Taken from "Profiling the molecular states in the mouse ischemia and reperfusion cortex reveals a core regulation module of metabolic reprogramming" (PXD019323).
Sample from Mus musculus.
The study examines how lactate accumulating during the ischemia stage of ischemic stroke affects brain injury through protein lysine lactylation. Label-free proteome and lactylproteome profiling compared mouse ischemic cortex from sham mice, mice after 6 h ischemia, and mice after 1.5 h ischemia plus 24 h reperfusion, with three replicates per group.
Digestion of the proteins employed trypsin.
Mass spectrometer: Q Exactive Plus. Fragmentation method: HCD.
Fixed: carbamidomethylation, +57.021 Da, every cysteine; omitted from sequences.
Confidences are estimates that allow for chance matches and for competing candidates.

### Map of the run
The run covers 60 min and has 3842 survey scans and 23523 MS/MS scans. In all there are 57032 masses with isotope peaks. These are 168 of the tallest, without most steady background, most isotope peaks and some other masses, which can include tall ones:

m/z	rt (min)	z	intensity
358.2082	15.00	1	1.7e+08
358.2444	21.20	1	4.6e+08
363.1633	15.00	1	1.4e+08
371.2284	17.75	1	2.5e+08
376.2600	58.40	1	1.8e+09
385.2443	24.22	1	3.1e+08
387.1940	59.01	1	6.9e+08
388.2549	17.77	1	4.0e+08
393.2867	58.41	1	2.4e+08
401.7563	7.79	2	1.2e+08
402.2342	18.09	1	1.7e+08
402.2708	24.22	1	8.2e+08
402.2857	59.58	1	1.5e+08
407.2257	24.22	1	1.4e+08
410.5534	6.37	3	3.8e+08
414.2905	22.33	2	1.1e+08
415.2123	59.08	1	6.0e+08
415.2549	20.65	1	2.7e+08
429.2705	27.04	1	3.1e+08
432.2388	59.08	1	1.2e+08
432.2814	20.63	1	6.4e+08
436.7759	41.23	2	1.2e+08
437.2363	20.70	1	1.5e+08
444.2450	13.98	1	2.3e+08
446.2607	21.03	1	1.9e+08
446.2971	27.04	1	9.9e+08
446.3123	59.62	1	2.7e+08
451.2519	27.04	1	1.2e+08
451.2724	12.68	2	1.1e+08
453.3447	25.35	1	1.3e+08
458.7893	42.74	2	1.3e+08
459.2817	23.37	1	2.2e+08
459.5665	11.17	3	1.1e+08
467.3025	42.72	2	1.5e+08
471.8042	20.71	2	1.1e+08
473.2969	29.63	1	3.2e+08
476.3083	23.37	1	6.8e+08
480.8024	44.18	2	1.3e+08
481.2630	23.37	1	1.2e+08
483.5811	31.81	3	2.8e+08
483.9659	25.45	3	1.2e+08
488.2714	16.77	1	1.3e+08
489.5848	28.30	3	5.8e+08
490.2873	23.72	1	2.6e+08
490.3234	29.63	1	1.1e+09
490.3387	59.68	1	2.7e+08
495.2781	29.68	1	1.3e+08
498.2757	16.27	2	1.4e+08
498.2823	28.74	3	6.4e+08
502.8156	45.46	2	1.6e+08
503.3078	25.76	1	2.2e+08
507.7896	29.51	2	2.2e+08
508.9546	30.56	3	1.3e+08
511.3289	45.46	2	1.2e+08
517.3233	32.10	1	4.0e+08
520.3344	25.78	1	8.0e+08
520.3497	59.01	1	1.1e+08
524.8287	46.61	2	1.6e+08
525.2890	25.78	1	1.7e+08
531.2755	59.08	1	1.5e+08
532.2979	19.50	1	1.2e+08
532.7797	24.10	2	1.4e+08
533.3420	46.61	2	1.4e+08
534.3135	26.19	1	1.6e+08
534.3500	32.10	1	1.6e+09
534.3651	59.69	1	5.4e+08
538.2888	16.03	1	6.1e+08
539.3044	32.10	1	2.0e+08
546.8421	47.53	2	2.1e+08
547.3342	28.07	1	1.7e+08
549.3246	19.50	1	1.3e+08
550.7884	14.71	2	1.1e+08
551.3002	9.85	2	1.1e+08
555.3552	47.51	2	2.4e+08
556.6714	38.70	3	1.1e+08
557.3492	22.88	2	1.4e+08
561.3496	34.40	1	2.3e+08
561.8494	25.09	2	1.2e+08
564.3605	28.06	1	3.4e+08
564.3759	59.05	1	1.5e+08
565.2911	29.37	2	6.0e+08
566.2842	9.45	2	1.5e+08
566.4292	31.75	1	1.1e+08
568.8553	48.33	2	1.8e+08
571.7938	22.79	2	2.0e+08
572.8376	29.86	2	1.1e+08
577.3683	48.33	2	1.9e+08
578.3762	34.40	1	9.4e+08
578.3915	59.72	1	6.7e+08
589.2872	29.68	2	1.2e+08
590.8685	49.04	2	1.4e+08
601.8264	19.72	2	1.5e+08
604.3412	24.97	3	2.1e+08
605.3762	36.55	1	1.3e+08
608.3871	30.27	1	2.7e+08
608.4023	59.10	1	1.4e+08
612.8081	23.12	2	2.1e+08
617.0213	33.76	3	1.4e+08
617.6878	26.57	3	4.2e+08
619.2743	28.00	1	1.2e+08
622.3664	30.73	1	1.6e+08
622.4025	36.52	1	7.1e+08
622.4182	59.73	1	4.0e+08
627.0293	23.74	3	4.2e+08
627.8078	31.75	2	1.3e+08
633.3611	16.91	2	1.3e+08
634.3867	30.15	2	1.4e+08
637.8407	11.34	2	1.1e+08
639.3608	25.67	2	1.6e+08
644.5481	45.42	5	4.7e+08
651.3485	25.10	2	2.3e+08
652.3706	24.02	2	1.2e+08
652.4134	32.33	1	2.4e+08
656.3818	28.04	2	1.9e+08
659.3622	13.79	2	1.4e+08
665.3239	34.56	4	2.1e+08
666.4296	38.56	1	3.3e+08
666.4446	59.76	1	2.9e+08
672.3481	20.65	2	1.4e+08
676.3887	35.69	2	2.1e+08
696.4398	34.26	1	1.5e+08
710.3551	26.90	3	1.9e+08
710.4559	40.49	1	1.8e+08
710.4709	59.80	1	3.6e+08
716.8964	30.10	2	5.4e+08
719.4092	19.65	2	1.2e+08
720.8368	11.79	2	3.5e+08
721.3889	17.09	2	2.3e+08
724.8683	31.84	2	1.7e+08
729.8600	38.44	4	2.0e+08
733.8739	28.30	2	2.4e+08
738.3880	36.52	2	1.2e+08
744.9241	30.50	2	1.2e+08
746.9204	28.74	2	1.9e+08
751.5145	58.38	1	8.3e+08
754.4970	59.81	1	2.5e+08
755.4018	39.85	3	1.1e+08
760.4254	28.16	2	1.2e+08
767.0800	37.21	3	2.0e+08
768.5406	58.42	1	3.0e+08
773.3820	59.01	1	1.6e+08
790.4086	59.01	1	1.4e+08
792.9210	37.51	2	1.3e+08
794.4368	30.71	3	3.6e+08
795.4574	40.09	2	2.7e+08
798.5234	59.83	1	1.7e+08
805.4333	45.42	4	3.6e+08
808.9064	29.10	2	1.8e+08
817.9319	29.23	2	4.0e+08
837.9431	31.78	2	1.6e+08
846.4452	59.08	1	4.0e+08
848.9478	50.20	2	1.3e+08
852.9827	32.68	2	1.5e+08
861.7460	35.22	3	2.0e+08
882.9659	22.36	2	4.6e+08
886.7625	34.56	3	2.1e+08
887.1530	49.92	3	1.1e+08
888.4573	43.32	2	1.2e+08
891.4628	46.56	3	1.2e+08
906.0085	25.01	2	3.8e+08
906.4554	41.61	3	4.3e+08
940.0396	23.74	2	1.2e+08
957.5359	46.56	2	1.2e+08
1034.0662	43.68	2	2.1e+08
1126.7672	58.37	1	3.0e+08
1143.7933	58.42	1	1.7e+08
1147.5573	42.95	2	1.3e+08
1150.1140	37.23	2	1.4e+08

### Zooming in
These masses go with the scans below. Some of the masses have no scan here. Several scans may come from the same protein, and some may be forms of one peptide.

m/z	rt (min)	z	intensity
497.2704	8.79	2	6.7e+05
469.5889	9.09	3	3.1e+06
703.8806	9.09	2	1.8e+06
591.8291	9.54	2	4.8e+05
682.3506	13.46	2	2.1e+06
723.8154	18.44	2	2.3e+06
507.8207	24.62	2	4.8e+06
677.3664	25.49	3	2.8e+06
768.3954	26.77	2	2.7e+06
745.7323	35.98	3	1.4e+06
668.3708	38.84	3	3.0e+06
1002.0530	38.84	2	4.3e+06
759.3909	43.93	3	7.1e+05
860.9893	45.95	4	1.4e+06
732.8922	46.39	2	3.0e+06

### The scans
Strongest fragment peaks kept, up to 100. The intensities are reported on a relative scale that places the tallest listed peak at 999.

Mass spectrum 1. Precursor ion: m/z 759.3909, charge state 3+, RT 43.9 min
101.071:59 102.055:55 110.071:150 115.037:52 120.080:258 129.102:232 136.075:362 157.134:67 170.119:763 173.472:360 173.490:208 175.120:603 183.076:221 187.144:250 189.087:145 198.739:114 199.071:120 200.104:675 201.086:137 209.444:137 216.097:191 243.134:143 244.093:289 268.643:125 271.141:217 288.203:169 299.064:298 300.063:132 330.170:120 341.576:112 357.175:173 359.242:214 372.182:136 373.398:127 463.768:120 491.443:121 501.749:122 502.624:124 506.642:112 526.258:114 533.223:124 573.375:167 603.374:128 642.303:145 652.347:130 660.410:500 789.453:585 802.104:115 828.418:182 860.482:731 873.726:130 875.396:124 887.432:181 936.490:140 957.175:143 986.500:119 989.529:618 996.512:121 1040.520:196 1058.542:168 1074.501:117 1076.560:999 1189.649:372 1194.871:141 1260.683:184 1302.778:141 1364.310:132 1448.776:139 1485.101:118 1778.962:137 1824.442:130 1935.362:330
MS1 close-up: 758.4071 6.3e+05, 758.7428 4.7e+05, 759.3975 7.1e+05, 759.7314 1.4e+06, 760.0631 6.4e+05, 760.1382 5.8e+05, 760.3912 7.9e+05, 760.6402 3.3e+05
Candidate: AQAELESVSTALSEAESK(+86.04)AIR
Assignment confidence: 90%
Next best: -
Protein: Myosin-14 (Myh14, Q6URW6)
Peaks accounted for: 101.07 = imm(Q); 102.06 = imm(E); 175.12 = y1; 183.08 = b2-NH3; 189.09 = int. ST; 200.10 = b2; 201.09 = int. AE; 243.13 = int. EL; 271.14 = b3; 288.20 = y2; 330.17 = int. LES; 359.24 = y3; 573.38 = y4; 642.30 = b6; 660.41 = y5; 789.45 = y6; 828.42 = b8; 860.48 = y7; 989.53 = y8; 1058.54 = y9-H2O; 1076.56 = y9; 1189.65 = y10; 1260.68 = y11; 1448.78 = y13

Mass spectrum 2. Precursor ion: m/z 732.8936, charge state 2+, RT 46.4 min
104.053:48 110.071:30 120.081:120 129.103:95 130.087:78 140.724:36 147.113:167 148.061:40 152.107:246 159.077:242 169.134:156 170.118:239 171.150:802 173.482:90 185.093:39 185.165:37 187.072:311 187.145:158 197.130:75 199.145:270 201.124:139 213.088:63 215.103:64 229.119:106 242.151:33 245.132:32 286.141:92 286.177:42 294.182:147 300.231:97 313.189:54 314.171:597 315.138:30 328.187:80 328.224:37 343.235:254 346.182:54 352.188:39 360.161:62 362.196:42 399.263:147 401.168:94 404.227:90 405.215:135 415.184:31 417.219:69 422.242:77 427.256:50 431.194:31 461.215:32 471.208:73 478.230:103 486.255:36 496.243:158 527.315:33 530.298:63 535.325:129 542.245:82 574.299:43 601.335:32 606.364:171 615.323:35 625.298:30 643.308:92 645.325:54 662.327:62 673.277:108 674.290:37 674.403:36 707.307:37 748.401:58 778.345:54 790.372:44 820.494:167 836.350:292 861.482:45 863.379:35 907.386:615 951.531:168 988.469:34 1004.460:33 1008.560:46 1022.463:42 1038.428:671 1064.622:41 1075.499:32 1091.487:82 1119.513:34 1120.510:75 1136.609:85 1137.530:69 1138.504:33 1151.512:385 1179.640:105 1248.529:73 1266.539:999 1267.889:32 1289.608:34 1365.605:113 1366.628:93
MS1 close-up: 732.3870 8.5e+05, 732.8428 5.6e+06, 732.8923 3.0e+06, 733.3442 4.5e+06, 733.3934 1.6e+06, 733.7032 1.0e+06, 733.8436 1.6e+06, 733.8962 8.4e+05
Candidate: DAVDLMK(+86.04)ALQFK
Assignment confidence: 90%
Next best: -
Protein: Serine hydrolase BPHL (Bphl, Q8R164)
Peaks accounted for: 104.05 = imm(M); 120.08 = imm(F); 129.10 = y1-H2O; 130.09 = y1-NH3; 147.11 = y1; 159.08 = a2; 187.07 = b2; 286.14 = b3; 294.18 = y2; 313.19 = int. ALQ; 328.19 = int. VDL; 360.16 = int. DLM; 399.26 = int. K(+86.04)AL; 401.17 = b4; 404.23 = y3-H2O; 405.22 = y3-NH3; 417.22 = int. MK(+86.04)A; 422.24 = y3; 496.24 = b5-H2O; 535.33 = y4; 606.36 = y5; 820.49 = y6; 951.53 = y7; 1064.62 = y8; 1179.64 = y9

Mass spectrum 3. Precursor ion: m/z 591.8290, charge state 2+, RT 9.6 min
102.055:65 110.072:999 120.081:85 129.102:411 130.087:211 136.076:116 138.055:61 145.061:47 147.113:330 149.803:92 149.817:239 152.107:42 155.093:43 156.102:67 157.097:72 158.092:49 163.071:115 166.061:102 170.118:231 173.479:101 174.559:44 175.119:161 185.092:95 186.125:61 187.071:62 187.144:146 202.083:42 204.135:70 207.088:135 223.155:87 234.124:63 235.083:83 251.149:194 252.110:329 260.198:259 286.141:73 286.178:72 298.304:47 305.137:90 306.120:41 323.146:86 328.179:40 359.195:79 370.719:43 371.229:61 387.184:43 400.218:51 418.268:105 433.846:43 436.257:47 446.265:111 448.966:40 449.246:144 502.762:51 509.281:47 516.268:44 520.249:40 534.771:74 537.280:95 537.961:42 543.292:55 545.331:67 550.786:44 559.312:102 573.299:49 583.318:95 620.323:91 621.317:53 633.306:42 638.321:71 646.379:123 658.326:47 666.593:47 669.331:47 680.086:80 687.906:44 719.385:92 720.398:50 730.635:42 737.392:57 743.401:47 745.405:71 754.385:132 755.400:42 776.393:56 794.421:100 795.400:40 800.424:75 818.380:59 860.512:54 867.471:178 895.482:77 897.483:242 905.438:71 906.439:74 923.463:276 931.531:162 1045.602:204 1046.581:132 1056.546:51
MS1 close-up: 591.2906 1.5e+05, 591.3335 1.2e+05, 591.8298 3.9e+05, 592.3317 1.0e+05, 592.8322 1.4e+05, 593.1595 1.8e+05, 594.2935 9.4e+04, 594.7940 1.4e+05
Candidate: HNAK(+86.04)TVGEIK
Assignment confidence: 90%
Next best: -
Protein: Vacuolar protein sorting-associated protein 33A (Vps33a, Q9D2N9)
Peaks accounted for: 102.06 = imm(E); 110.07 = imm(H); 129.10 = y1-H2O; 130.09 = y1-NH3; 147.11 = y1; 157.10 = int. VG; 187.07 = int. GE; 235.08 = b2-NH3; 252.11 = b2; 260.20 = y2; 286.14 = int. VGE; 286.18 = int. AK(+86.04); 305.14 = b3-H2O; 306.12 = b3-NH3; 323.15 = b3; 371.23 = y3-H2O; 400.22 = int. NAK(+86.04); 446.27 = y4; 509.28 = a4; 520.25 = b4-NH3; 537.28 = b4; 545.33 = y5; 583.32 = precursor-NH3++; 620.32 = b5-H2O; 638.32 = b5; 646.38 = y6; 719.39 = b6-H2O; 737.39 = b6; 776.39 = b7-H2O; 794.42 = b7; 860.51 = y7; 905.44 = b8-H2O; 906.44 = b8-NH3; 923.46 = b8; 1045.60 = y9

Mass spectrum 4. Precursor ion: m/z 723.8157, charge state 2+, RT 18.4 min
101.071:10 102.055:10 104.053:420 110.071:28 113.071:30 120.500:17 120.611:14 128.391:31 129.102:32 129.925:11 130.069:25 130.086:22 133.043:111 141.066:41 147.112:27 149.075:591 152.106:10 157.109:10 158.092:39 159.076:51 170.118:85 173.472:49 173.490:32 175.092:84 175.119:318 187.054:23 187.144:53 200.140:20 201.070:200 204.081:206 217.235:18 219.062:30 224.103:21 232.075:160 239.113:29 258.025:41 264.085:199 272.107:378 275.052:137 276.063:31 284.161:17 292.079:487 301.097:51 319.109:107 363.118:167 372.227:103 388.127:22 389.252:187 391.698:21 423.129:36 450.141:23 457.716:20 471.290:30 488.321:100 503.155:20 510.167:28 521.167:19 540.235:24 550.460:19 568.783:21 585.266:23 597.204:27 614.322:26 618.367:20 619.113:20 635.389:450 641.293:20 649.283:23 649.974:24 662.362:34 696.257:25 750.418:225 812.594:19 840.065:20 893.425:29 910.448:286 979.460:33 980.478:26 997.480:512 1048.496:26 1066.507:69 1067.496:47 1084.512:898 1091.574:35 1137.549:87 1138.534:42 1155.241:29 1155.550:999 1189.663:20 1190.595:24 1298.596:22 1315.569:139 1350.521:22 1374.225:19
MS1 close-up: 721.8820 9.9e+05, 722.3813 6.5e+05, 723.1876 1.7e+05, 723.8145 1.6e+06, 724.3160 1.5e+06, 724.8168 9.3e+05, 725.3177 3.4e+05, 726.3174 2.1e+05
Candidate: MCASSCDFVK(+86.04)R
Assignment confidence: 90%
Next best: -
Protein: Lymphocyte antigen 6H (Ly6h, Q9WUC3)
Peaks accounted for: 104.05 = imm(M); 133.04 = imm(C(cam)); 141.07 = int. AS-H2O; 157.11 = y1-H2O; 158.09 = y1-NH3; 159.08 = int. AS; 175.12 = y1; 204.08 = int. CA-CO; 232.08 = int. CA; 264.09 = a2; 292.08 = b2; 301.10 = int. CAS-H2O; 319.11 = int. CAS; 363.12 = b3; 372.23 = y2-NH3; 389.25 = y2; 471.29 = y3-NH3; 488.32 = y3; 510.17 = int. SCDF; 618.37 = y4-NH3; 635.39 = y4; 649.28 = y10-H2O++; 750.42 = y5; 893.43 = y6-NH3; 910.45 = y6; 979.46 = y7-H2O; 997.48 = y7; 1066.51 = y8-H2O; 1084.51 = y8; 1137.55 = y9-H2O; 1155.55 = y9; 1315.57 = y10

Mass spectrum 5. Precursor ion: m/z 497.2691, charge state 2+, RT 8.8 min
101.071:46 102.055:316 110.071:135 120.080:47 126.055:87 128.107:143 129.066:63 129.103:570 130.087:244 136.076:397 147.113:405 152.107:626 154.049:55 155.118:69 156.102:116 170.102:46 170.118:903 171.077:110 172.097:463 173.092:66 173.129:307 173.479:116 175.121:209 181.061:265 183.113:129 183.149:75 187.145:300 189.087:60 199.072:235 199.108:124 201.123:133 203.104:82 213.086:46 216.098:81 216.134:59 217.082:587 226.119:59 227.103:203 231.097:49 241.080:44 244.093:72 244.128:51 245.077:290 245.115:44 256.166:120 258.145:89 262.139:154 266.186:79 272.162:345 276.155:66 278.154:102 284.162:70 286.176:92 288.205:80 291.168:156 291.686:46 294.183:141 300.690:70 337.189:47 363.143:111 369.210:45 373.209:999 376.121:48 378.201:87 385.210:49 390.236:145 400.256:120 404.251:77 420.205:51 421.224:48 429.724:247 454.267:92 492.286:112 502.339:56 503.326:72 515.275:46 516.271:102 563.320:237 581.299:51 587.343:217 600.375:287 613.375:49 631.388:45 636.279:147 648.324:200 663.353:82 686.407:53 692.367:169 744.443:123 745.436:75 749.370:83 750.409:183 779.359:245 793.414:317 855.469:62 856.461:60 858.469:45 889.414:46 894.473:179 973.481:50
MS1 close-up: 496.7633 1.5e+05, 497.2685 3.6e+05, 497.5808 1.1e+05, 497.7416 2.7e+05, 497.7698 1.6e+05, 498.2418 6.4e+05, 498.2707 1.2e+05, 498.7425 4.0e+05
Candidate: VTTEAK(+86.04)MK
Assignment confidence: 90%
Next best: -
Protein: Myosin-14 (Myh14, Q6URW6)
Peaks accounted for: 102.06 = imm(E); 129.10 = y1-H2O; 130.09 = y1-NH3; 147.11 = y1; 173.13 = a2; 183.11 = b2-H2O; 201.12 = b2; 278.15 = y2; 284.16 = b3-H2O; 492.29 = y3; 563.32 = y4; 692.37 = y5; 793.41 = y6

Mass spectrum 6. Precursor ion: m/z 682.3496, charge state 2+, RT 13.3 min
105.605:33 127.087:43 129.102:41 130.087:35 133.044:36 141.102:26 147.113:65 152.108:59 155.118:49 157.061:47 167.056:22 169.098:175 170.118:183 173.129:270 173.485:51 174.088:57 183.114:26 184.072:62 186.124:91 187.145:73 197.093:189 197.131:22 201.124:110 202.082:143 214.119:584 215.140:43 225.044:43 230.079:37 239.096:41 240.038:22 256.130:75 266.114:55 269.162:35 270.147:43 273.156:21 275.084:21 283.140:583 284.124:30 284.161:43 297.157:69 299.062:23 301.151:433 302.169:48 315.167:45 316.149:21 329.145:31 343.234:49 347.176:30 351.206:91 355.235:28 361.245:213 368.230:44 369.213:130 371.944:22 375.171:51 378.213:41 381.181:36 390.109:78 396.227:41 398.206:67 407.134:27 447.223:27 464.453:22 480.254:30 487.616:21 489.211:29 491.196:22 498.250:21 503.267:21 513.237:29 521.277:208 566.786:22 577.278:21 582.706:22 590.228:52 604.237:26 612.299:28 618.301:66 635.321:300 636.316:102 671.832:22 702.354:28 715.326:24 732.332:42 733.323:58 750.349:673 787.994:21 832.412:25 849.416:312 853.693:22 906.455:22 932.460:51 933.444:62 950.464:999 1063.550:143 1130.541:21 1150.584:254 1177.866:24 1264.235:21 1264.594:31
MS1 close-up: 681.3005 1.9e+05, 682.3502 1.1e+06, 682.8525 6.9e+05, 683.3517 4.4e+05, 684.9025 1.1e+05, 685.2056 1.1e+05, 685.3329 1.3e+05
Candidate: VNSITVDNCK(+86.04)K
Assignment confidence: 90%
Next best: -
Protein: Adenylyl cyclase-associated protein 2 (Cap2, Q9CYT6)
Peaks accounted for: 129.10 = y1-H2O; 130.09 = y1-NH3; 133.04 = imm(C(cam)); 147.11 = y1; 173.13 = int. SI-CO; 174.09 = int. NS-CO; 183.11 = int. SI-H2O; 184.07 = int. NS-H2O; 186.12 = a2; 187.15 = int. IT-CO; 197.09 = b2-NH3; 197.13 = int. IT-H2O; 201.12 = int. SI; 202.08 = int. NS; 214.12 = b2; 215.14 = int. IT; 230.08 = int. DN; 273.16 = a3; 275.08 = int. NC; 283.14 = b3-H2O; 284.12 = b3-NH3; 297.16 = int. NSI-H2O; 301.15 = b3; 315.17 = int. NSI; 316.15 = int. TVD; 329.15 = int. VDN; 343.23 = y2-H2O; 347.18 = int. CK(+86.04)-CO; 361.25 = y2; 375.17 = int. CK(+86.04); 390.11 = int. DNC; 396.23 = b4-H2O; 489.21 = int. NCK(+86.04); 503.27 = y3-H2O; 521.28 = y3; 566.79 = y9-H2O++; 635.32 = y4; 732.33 = y5-H2O; 733.32 = y5-NH3; 750.35 = y5; 849.42 = y6; 932.46 = y7-H2O; 933.44 = y7-NH3; 950.46 = y7; 1063.55 = y8; 1150.58 = y9

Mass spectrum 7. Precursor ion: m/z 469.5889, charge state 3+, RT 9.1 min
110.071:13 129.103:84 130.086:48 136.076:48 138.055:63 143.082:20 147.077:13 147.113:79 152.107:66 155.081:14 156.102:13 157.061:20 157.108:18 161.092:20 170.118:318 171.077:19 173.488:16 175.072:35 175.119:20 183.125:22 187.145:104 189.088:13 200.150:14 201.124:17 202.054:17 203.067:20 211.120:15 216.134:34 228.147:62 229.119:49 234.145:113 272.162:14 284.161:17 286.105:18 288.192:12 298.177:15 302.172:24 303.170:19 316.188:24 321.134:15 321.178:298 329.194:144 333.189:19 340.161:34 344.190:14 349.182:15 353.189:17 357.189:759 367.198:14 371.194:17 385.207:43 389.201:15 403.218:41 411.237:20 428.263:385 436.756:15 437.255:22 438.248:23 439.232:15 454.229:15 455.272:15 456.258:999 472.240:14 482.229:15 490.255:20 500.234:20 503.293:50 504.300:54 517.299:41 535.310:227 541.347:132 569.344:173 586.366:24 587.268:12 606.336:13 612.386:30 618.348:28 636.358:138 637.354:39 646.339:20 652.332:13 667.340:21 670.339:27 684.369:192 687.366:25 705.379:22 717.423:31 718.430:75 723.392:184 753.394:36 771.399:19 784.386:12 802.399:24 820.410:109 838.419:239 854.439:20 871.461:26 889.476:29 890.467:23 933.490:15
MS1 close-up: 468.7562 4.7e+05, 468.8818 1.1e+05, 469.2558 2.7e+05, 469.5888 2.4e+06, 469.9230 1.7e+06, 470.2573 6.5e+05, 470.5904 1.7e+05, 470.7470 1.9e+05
Candidate: RAEVLDSTK(+86.04)SSK
Assignment confidence: 90%
Next best: -
Protein: Cytochrome b-c1 complex subunit Rieske, mitochondrial (Uqcrfs1, Q9CR68)
Peaks accounted for: 129.10 = y1-H2O; 130.09 = y1-NH3; 147.08 = int. SS-CO; 147.11 = y1; 157.06 = int. SS-H2O; 161.09 = y3++; 171.08 = int. ST-H2O; 175.07 = int. SS; 189.09 = int. ST; 200.15 = a2; 201.12 = int. EV-CO; 203.07 = int. DS; 211.12 = b2-NH3; 216.13 = y2-H2O; 228.15 = b2; 229.12 = int. EV; 234.15 = y2; 284.16 = int. K(+86.04)S-H2O; 288.19 = int. TK(+86.04)-CO; 298.18 = int. TK(+86.04)-H2O; 302.17 = int. K(+86.04)S; 303.17 = y3-H2O; 316.19 = int. TK(+86.04); 321.18 = y3; 329.19 = a3; 340.16 = b3-NH3; 357.19 = b3; 371.19 = int. K(+86.04)SS-H2O; 385.21 = int. STK(+86.04)-H2O; 389.20 = int. K(+86.04)SS; 403.22 = int. STK(+86.04); 428.26 = a4; 438.25 = b4-H2O; 439.23 = b4-NH3; 456.26 = b4; 490.26 = int. STK(+86.04)S; 517.30 = y4-H2O; 535.31 = y4; 541.35 = a5; 569.34 = b5; 618.35 = y5-H2O; 636.36 = y5; 667.34 = b6-NH3; 684.37 = b6; 705.38 = y6-H2O; 723.39 = y6; 753.39 = b7-H2O; 771.40 = b7; 820.41 = y7-H2O; 838.42 = y7; 854.44 = b8-H2O; 933.49 = y8-H2O

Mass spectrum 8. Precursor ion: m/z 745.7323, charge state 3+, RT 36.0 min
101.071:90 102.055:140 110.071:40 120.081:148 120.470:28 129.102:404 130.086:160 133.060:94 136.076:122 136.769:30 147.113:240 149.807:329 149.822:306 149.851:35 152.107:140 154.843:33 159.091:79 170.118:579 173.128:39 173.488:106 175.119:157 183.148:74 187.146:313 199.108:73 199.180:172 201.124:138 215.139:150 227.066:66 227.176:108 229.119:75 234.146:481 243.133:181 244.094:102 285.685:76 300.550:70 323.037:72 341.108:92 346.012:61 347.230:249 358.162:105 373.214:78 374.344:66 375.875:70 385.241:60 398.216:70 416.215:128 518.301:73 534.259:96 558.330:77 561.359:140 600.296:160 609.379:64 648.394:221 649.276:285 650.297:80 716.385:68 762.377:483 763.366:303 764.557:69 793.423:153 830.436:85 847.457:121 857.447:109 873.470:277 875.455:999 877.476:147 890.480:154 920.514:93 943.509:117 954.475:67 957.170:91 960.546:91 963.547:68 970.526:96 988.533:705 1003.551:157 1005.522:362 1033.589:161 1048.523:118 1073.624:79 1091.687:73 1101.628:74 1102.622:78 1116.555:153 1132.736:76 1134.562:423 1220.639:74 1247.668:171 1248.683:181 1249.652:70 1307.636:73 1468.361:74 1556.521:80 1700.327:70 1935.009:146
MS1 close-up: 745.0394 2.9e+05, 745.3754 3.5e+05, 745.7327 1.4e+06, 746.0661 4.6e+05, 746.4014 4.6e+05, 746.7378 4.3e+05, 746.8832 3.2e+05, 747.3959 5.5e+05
Candidate: KFEEDLLLLEDQNSK(+86.04)LSK
Assignment confidence: 90%
Next best: -
Protein: Myosin-14 (Myh14, Q6URW6)
Peaks accounted for: 101.07 = imm(Q); 102.06 = imm(E); 120.08 = imm(F); 129.10 = y1-H2O; 130.09 = y1-NH3; 147.11 = y1; 173.13 = int. LS-CO; 199.18 = int. LL-CO; 201.12 = int. LS; 215.14 = int. LE-CO; 227.18 = int. LL; 229.12 = int. DL; 234.15 = y2; 243.13 = int. LE; 244.09 = int. DQ; 347.23 = y3; 358.16 = int. EDL; 373.21 = y6-NH3++; 416.22 = int. NSK(+86.04); 534.26 = b4; 561.36 = y4; 648.39 = y5; 649.28 = b5; 762.38 = b6; 847.46 = a7; 857.45 = b7-H2O; 873.47 = y7-NH3; 875.46 = b7; 890.48 = y7; 960.55 = a8; 970.53 = b8-H2O; 988.53 = b8; 1005.52 = y8; 1073.62 = a9; 1101.63 = b9; 1102.62 = b9 isotope; 1116.56 = y9-H2O; 1134.56 = y9; 1247.67 = y10

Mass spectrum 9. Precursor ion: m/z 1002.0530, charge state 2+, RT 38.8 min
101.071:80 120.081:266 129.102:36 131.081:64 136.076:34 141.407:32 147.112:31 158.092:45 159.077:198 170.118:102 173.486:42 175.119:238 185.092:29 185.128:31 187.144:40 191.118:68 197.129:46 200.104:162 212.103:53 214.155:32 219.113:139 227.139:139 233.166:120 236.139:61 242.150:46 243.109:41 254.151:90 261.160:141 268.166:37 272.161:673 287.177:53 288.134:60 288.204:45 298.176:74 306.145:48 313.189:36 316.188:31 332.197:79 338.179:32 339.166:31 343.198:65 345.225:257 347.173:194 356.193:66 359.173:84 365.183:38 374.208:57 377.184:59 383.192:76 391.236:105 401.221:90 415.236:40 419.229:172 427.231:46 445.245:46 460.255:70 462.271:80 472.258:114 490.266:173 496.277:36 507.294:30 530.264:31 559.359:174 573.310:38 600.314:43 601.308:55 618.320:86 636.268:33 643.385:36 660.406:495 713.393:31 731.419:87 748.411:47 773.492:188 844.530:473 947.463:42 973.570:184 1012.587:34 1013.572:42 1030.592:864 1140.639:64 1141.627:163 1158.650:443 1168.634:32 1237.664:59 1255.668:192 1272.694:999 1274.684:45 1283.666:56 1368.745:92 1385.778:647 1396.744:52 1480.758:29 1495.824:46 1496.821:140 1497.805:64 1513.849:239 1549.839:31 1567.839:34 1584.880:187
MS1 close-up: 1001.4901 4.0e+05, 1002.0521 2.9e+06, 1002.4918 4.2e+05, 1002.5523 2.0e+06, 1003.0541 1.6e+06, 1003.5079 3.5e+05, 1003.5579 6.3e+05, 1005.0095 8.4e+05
Candidate: SALFAQLNQGEAITK(+86.04)GLR
Assignment confidence: 90%
Next best: -
Protein: Adenylyl cyclase-associated protein 2 (Cap2, Q9CYT6)
Peaks accounted for: 101.07 = imm(Q); 120.08 = imm(F); 131.08 = a2; 158.09 = y1-NH3; 159.08 = b2; 175.12 = y1; 185.13 = int. AL; 191.12 = int. FA-CO; 200.10 = int. AQ; 214.16 = int. QL-CO; 219.11 = int. FA; 233.17 = int. LF-CO; 242.15 = int. QL; 243.11 = int. NQ; 254.15 = b3-H2O; 261.16 = int. LF; 272.16 = b3; 288.20 = y2; 298.18 = int. TK(+86.04)-H2O; 313.19 = int. AQL; 316.19 = int. TK(+86.04); 332.20 = int. ALF; 345.23 = y3; 347.17 = int. FAQ; 356.19 = int. QLN; 391.24 = a4; 401.22 = b4-H2O; 419.23 = b4; 427.23 = int. AQLN; 460.26 = int. LFAQ; 462.27 = a5; 472.26 = b5-H2O; 490.27 = b5; 559.36 = y4; 600.31 = b6-H2O; 643.39 = y5-NH3; 660.41 = y5; 713.39 = b7-H2O; 748.41 = y13-H2O++; 773.49 = y6; 844.53 = y7; 973.57 = y8; 1012.59 = y9-H2O; 1013.57 = y9-NH3; 1030.59 = y9; 1140.64 = y10-H2O; 1141.63 = y10-NH3; 1158.65 = y10; 1255.67 = y11-NH3; 1272.69 = y11; 1368.75 = y12-NH3; 1385.78 = y12; 1495.82 = y13-H2O; 1496.82 = y13-NH3; 1513.85 = y13; 1567.84 = y14-NH3; 1584.88 = y14

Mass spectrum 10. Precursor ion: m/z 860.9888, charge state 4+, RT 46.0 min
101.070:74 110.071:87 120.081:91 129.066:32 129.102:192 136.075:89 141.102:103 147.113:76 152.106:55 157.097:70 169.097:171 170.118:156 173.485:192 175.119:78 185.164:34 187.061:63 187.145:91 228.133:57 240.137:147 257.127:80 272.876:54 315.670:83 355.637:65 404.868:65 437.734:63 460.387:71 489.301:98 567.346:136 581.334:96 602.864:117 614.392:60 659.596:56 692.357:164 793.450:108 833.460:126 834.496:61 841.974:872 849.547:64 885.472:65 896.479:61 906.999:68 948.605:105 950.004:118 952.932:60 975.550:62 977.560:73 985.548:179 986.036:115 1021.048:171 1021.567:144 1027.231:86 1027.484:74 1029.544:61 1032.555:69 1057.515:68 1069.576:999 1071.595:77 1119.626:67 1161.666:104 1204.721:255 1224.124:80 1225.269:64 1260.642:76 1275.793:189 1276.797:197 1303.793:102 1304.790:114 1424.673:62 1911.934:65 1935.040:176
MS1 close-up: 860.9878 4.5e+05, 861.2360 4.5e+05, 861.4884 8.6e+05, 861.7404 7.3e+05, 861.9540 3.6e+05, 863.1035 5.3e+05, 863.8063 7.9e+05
Candidate: GVAGALRPLLQGAVPAASEPPVLDVK(+86.04)RPFLCR
Assignment confidence: 40%
Next best: -
Protein: Cytochrome b-c1 complex subunit Rieske, mitochondrial (Uqcrfs1, Q9CR68), if the peptide is right
Peaks accounted for: 101.07 = imm(Q); 120.08 = imm(F); 129.07 = int. AG; 129.10 = a2; 141.10 = int. PA-CO; 157.10 = b2; 169.10 = int. PA; 175.12 = y1; 228.13 = b3; 240.14 = int. PAA; 257.13 = int. QGA; 567.35 = b12++; 581.33 = y8++; 602.86 = b13++; 692.36 = y5; 793.45 = y12++; 833.46 = y13-NH3++; 841.97 = y13++; 948.61 = b10; 950.00 = y15++; 985.55 = y16++; 1021.05 = y17++; 1069.58 = y18++; 1161.67 = y8; 1204.72 = b13; 1275.79 = a14; 1276.80 = a14 isotope; 1303.79 = b14; 1304.79 = b14 isotope

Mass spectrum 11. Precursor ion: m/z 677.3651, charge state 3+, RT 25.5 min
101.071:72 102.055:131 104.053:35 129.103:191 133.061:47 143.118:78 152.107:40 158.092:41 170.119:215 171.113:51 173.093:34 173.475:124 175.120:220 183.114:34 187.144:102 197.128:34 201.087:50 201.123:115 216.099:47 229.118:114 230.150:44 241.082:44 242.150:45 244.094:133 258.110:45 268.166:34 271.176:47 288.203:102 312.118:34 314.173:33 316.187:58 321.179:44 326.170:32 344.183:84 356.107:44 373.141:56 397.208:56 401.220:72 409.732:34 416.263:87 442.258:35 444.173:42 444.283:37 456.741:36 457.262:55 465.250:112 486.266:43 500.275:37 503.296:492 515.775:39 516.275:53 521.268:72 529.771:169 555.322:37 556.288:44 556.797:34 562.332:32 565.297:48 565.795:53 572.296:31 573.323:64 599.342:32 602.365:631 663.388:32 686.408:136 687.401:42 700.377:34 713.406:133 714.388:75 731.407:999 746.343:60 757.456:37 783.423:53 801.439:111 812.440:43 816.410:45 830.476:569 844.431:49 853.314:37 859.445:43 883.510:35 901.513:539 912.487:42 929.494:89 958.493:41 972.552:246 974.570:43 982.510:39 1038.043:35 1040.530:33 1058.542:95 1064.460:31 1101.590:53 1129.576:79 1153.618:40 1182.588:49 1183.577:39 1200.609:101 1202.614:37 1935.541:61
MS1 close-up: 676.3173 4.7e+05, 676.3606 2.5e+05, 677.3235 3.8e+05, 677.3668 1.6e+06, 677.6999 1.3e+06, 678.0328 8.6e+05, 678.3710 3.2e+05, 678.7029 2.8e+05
Candidate: TK(+86.04)KEIDQEAAVEVSQLR
Assignment confidence: 60%
Next best: TKK(+86.04)EIDQEAAVEVSQLR, 30%
Protein: Cytochrome b-c1 complex subunit Rieske, mitochondrial (Uqcrfs1, Q9CR68)
Peaks accounted for under the best match: 101.07 = imm(Q); 102.06 = imm(E); 143.12 = int. AV-CO; 158.09 = y1-NH3; 171.11 = int. AV; 173.09 = int. EA-CO; 175.12 = y1; 201.09 = int. EA; 201.12 = int. ID-CO; 216.10 = int. SQ; 229.12 = int. ID; 242.15 = int. QL; 244.09 = int. DQ; 258.11 = int. QE; 271.18 = y2-NH3; 288.20 = y2; 316.19 = b2; 401.22 = b6++; 416.26 = y3; 442.26 = y8-H2O++; 444.17 = int. DQEA; 444.28 = b3; 456.74 = b7-NH3++; 465.25 = b7++; 486.27 = y4-NH3; 503.30 = y4; 521.27 = b8-NH3++; 529.77 = b8++; 555.32 = b4-H2O; 565.30 = b9++; 565.80 = b9++ isotope; 573.32 = b4; 602.37 = y5; 686.41 = b5; 713.41 = y6-H2O; 714.39 = y6-NH3; 731.41 = y6; 783.42 = b6-H2O; 801.44 = b6; 830.48 = y7; 883.51 = y8-H2O; 901.51 = y8; 929.49 = b7; 972.55 = y9; 1040.53 = b8-H2O; 1058.54 = b8; 1101.59 = y10; 1129.58 = b9; 1182.59 = b10-H2O; 1183.58 = b10-NH3; 1200.61 = b10

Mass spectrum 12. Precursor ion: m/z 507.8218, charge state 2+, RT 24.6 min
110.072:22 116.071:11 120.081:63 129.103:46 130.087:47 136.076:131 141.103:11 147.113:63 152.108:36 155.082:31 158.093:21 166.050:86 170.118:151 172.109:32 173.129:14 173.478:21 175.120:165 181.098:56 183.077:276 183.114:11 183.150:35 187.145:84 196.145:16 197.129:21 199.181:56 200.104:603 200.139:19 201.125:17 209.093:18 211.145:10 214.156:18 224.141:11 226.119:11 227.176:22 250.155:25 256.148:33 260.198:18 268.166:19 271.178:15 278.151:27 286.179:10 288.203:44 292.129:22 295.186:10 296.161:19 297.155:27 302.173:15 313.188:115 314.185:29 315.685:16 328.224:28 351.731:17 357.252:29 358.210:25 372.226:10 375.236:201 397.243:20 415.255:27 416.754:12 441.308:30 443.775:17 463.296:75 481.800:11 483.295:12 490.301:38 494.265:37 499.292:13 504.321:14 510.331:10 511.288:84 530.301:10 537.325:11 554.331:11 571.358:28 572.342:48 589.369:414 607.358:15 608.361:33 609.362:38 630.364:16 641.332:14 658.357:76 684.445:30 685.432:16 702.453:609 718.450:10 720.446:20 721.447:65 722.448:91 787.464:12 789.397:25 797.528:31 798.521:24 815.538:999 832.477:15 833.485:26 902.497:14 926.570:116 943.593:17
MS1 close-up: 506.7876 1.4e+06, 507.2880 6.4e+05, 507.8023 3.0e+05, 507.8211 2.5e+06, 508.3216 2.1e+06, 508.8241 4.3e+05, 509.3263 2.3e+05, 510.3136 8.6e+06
Candidate: AQLLK(+86.04)SLR
Assignment confidence: 90%
Next best: -
Protein: Myosin-14 (Myh14, Q6URW6)
Peaks accounted for: 158.09 = y1-NH3; 172.11 = a2; 173.13 = int. SL-CO; 175.12 = y1; 183.08 = b2-NH3; 183.11 = int. SL-H2O; 199.18 = int. LL-CO; 200.10 = b2; 201.13 = int. SL; 227.18 = int. LL; 271.18 = y2-NH3; 286.18 = y4-H2O++; 288.20 = y2; 295.19 = y4++; 296.16 = b3-NH3; 302.17 = int. K(+86.04)S; 313.19 = b3; 328.22 = int. LK(+86.04); 351.73 = y5++; 358.21 = y3-NH3; 375.24 = y3; 397.24 = int. LK(+86.04)S-H2O; 415.26 = int. LK(+86.04)S; 441.31 = int. LLK(+86.04); 463.30 = y7-H2O++; 571.36 = y4-H2O; 572.34 = y4-NH3; 589.37 = y4; 684.45 = y5-H2O; 685.43 = y5-NH3; 702.45 = y5; 797.53 = y6-H2O; 815.54 = y6; 926.57 = y7-NH3; 943.59 = y7

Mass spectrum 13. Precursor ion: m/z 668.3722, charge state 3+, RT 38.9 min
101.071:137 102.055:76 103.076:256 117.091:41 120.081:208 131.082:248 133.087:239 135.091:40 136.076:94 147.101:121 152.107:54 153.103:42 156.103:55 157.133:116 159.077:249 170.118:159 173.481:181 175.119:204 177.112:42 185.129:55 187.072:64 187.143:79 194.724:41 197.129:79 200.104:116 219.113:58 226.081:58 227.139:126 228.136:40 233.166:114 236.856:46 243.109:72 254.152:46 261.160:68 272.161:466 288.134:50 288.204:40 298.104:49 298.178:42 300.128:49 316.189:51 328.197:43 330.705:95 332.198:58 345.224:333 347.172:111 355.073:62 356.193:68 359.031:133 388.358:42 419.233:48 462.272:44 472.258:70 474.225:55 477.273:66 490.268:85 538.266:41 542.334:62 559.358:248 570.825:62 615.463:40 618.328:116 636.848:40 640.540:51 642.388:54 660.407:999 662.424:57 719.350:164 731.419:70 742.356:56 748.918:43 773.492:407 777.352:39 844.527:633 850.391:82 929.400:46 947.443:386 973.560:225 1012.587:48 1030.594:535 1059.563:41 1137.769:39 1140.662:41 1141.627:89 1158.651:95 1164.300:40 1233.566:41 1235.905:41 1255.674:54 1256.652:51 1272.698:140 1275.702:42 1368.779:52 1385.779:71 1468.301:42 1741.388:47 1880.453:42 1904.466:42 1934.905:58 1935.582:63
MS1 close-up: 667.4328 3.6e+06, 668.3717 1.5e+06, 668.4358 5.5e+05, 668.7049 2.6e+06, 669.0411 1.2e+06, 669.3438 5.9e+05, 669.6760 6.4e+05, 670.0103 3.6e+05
The same neutral mass as scan 9, at another charge and at about the same time. The peaks in common include scan 9's y5, y6, y7, y8, y9, y10, y11 and y12.
Candidate: SALFAQLNQGEAITK(+86.04)GLR
Assignment confidence: 90%
Next best: -
Protein: Adenylyl cyclase-associated protein 2 (Cap2, Q9CYT6)
Peaks accounted for: 101.07 = imm(Q); 102.06 = imm(E); 120.08 = imm(F); 131.08 = a2; 157.13 = int. AL-CO; 159.08 = b2; 175.12 = y1; 185.13 = int. AL; 187.07 = int. GE; 200.10 = int. AQ; 219.11 = int. FA; 228.14 = int. LN; 233.17 = int. LF-CO; 243.11 = int. NQ; 254.15 = b3-H2O; 261.16 = int. LF; 272.16 = b3; 288.20 = y2; 298.18 = int. TK(+86.04)-H2O; 316.19 = int. TK(+86.04); 328.20 = y3-NH3; 330.71 = y5++; 332.20 = int. ALF; 345.22 = y3; 347.17 = int. FAQ; 356.19 = int. QLN; 419.23 = b4; 462.27 = a5; 472.26 = b5-H2O; 490.27 = b5; 542.33 = y4-NH3; 559.36 = y4; 570.83 = y10-H2O++; 618.33 = b6; 636.85 = y11++; 642.39 = y5-H2O; 660.41 = y5; 731.42 = b7; 748.92 = y13-NH3++; 773.49 = y6; 844.53 = y7; 973.56 = y8; 1012.59 = y9-H2O; 1030.59 = y9; 1141.63 = y10-NH3; 1158.65 = y10; 1255.67 = y11-NH3; 1272.70 = y11; 1385.78 = y12

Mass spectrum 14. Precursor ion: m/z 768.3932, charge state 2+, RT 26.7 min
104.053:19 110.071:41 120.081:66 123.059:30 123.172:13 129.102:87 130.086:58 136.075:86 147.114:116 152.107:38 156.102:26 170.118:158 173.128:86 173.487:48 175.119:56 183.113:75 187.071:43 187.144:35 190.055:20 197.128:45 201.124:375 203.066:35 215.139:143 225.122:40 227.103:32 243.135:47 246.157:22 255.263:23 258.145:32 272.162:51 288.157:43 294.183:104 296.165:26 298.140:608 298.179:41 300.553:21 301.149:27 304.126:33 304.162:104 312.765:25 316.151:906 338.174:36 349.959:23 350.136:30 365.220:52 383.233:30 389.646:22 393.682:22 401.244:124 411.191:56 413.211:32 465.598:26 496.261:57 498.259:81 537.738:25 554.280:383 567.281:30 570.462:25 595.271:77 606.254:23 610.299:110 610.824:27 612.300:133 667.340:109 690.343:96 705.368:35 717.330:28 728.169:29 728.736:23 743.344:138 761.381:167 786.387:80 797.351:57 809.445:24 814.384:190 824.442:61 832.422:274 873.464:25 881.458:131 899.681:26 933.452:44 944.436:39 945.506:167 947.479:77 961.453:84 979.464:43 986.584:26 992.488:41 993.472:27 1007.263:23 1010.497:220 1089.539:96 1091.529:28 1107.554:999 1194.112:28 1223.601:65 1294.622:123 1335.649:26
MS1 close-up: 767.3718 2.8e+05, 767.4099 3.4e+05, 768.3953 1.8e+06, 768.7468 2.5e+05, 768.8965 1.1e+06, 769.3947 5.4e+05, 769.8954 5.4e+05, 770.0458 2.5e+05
Candidate: LSDIPEGK(+86.04)NMAFK
Assignment confidence: 90%
Next best: -
Protein: Cytochrome b-c1 complex subunit Rieske, mitochondrial (Uqcrfs1, Q9CR68)
Peaks accounted for: 104.05 = imm(M); 120.08 = imm(F); 129.10 = y1-H2O; 130.09 = y1-NH3; 147.11 = y1; 173.13 = a2; 183.11 = b2-H2O; 187.07 = int. EG; 201.12 = b2; 203.07 = int. SD; 227.10 = int. PE; 272.16 = int. GK(+86.04); 288.16 = a3; 294.18 = y2; 298.14 = b3-H2O; 316.15 = b3; 365.22 = y3; 496.26 = y4; 498.26 = int. PEGK(+86.04); 554.28 = y9++; 610.30 = y5; 610.82 = y10++; 612.30 = int. PEGK(+86.04)N; 743.34 = int. PEGK(+86.04)NM; 824.44 = y6; 881.46 = y7; 992.49 = y8-H2O; 993.47 = y8-NH3; 1010.50 = y8; 1089.54 = y9-H2O; 1107.55 = y9

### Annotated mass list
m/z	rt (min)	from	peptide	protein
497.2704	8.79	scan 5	VTTEAK(+86.04)MK	Myh14
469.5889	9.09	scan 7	RAEVLDSTK(+86.04)SSK	Uqcrfs1
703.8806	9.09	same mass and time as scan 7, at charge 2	RAEVLDSTK(+86.04)SSK	Uqcrfs1
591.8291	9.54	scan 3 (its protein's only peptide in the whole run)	HNAK(+86.04)TVGEIK	Vps33a (rests on one peptide)
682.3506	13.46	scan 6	VNSITVDNCK(+86.04)K	Cap2
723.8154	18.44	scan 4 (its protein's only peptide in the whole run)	MCASSCDFVK(+86.04)R	Ly6h (rests on one peptide)
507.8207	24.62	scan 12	AQLLK(+86.04)SLR	Myh14
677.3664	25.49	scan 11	TK(+86.04)KEIDQEAAVEVSQLR (site uncertain)	Uqcrfs1
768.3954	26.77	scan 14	LSDIPEGK(+86.04)NMAFK	Uqcrfs1
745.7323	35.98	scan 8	KFEEDLLLLEDQNSK(+86.04)LSK	Myh14
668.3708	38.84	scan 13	SALFAQLNQGEAITK(+86.04)GLR	Cap2
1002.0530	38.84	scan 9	SALFAQLNQGEAITK(+86.04)GLR	Cap2
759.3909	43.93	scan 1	AQAELESVSTALSEAESK(+86.04)AIR	Myh14
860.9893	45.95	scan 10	GVAGALRPLLQGAVPAASEPPVLDVK(+86.04)RPFLCR (only a guess)	Uqcrfs1, if the peptide is right
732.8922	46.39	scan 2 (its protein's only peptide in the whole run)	DAVDLMK(+86.04)ALQFK	Bphl (rests on one peptide)

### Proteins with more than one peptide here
- Scans 1, 5, 8 and 12: 4 peptides of Myosin-14 (Myh14, Q6URW6). These scans cover residues 995-1020, 1128-1135 and 1306-1326 of its 2000 residues.
- Scans 6, 9 and 13: 2 peptides of Adenylyl cyclase-associated protein 2 (Cap2, Q9CYT6). These scans cover residues 261-278 and 369-379 of its 476 residues.
- Scans 7, 11 and 14: 3 peptides of Cytochrome b-c1 complex subunit Rieske, mitochondrial (Uqcrfs1, Q9CR68). These scans cover residues 93-104, 156-168 and 180-196 of its 274 residues. Scan 10 may belong here too.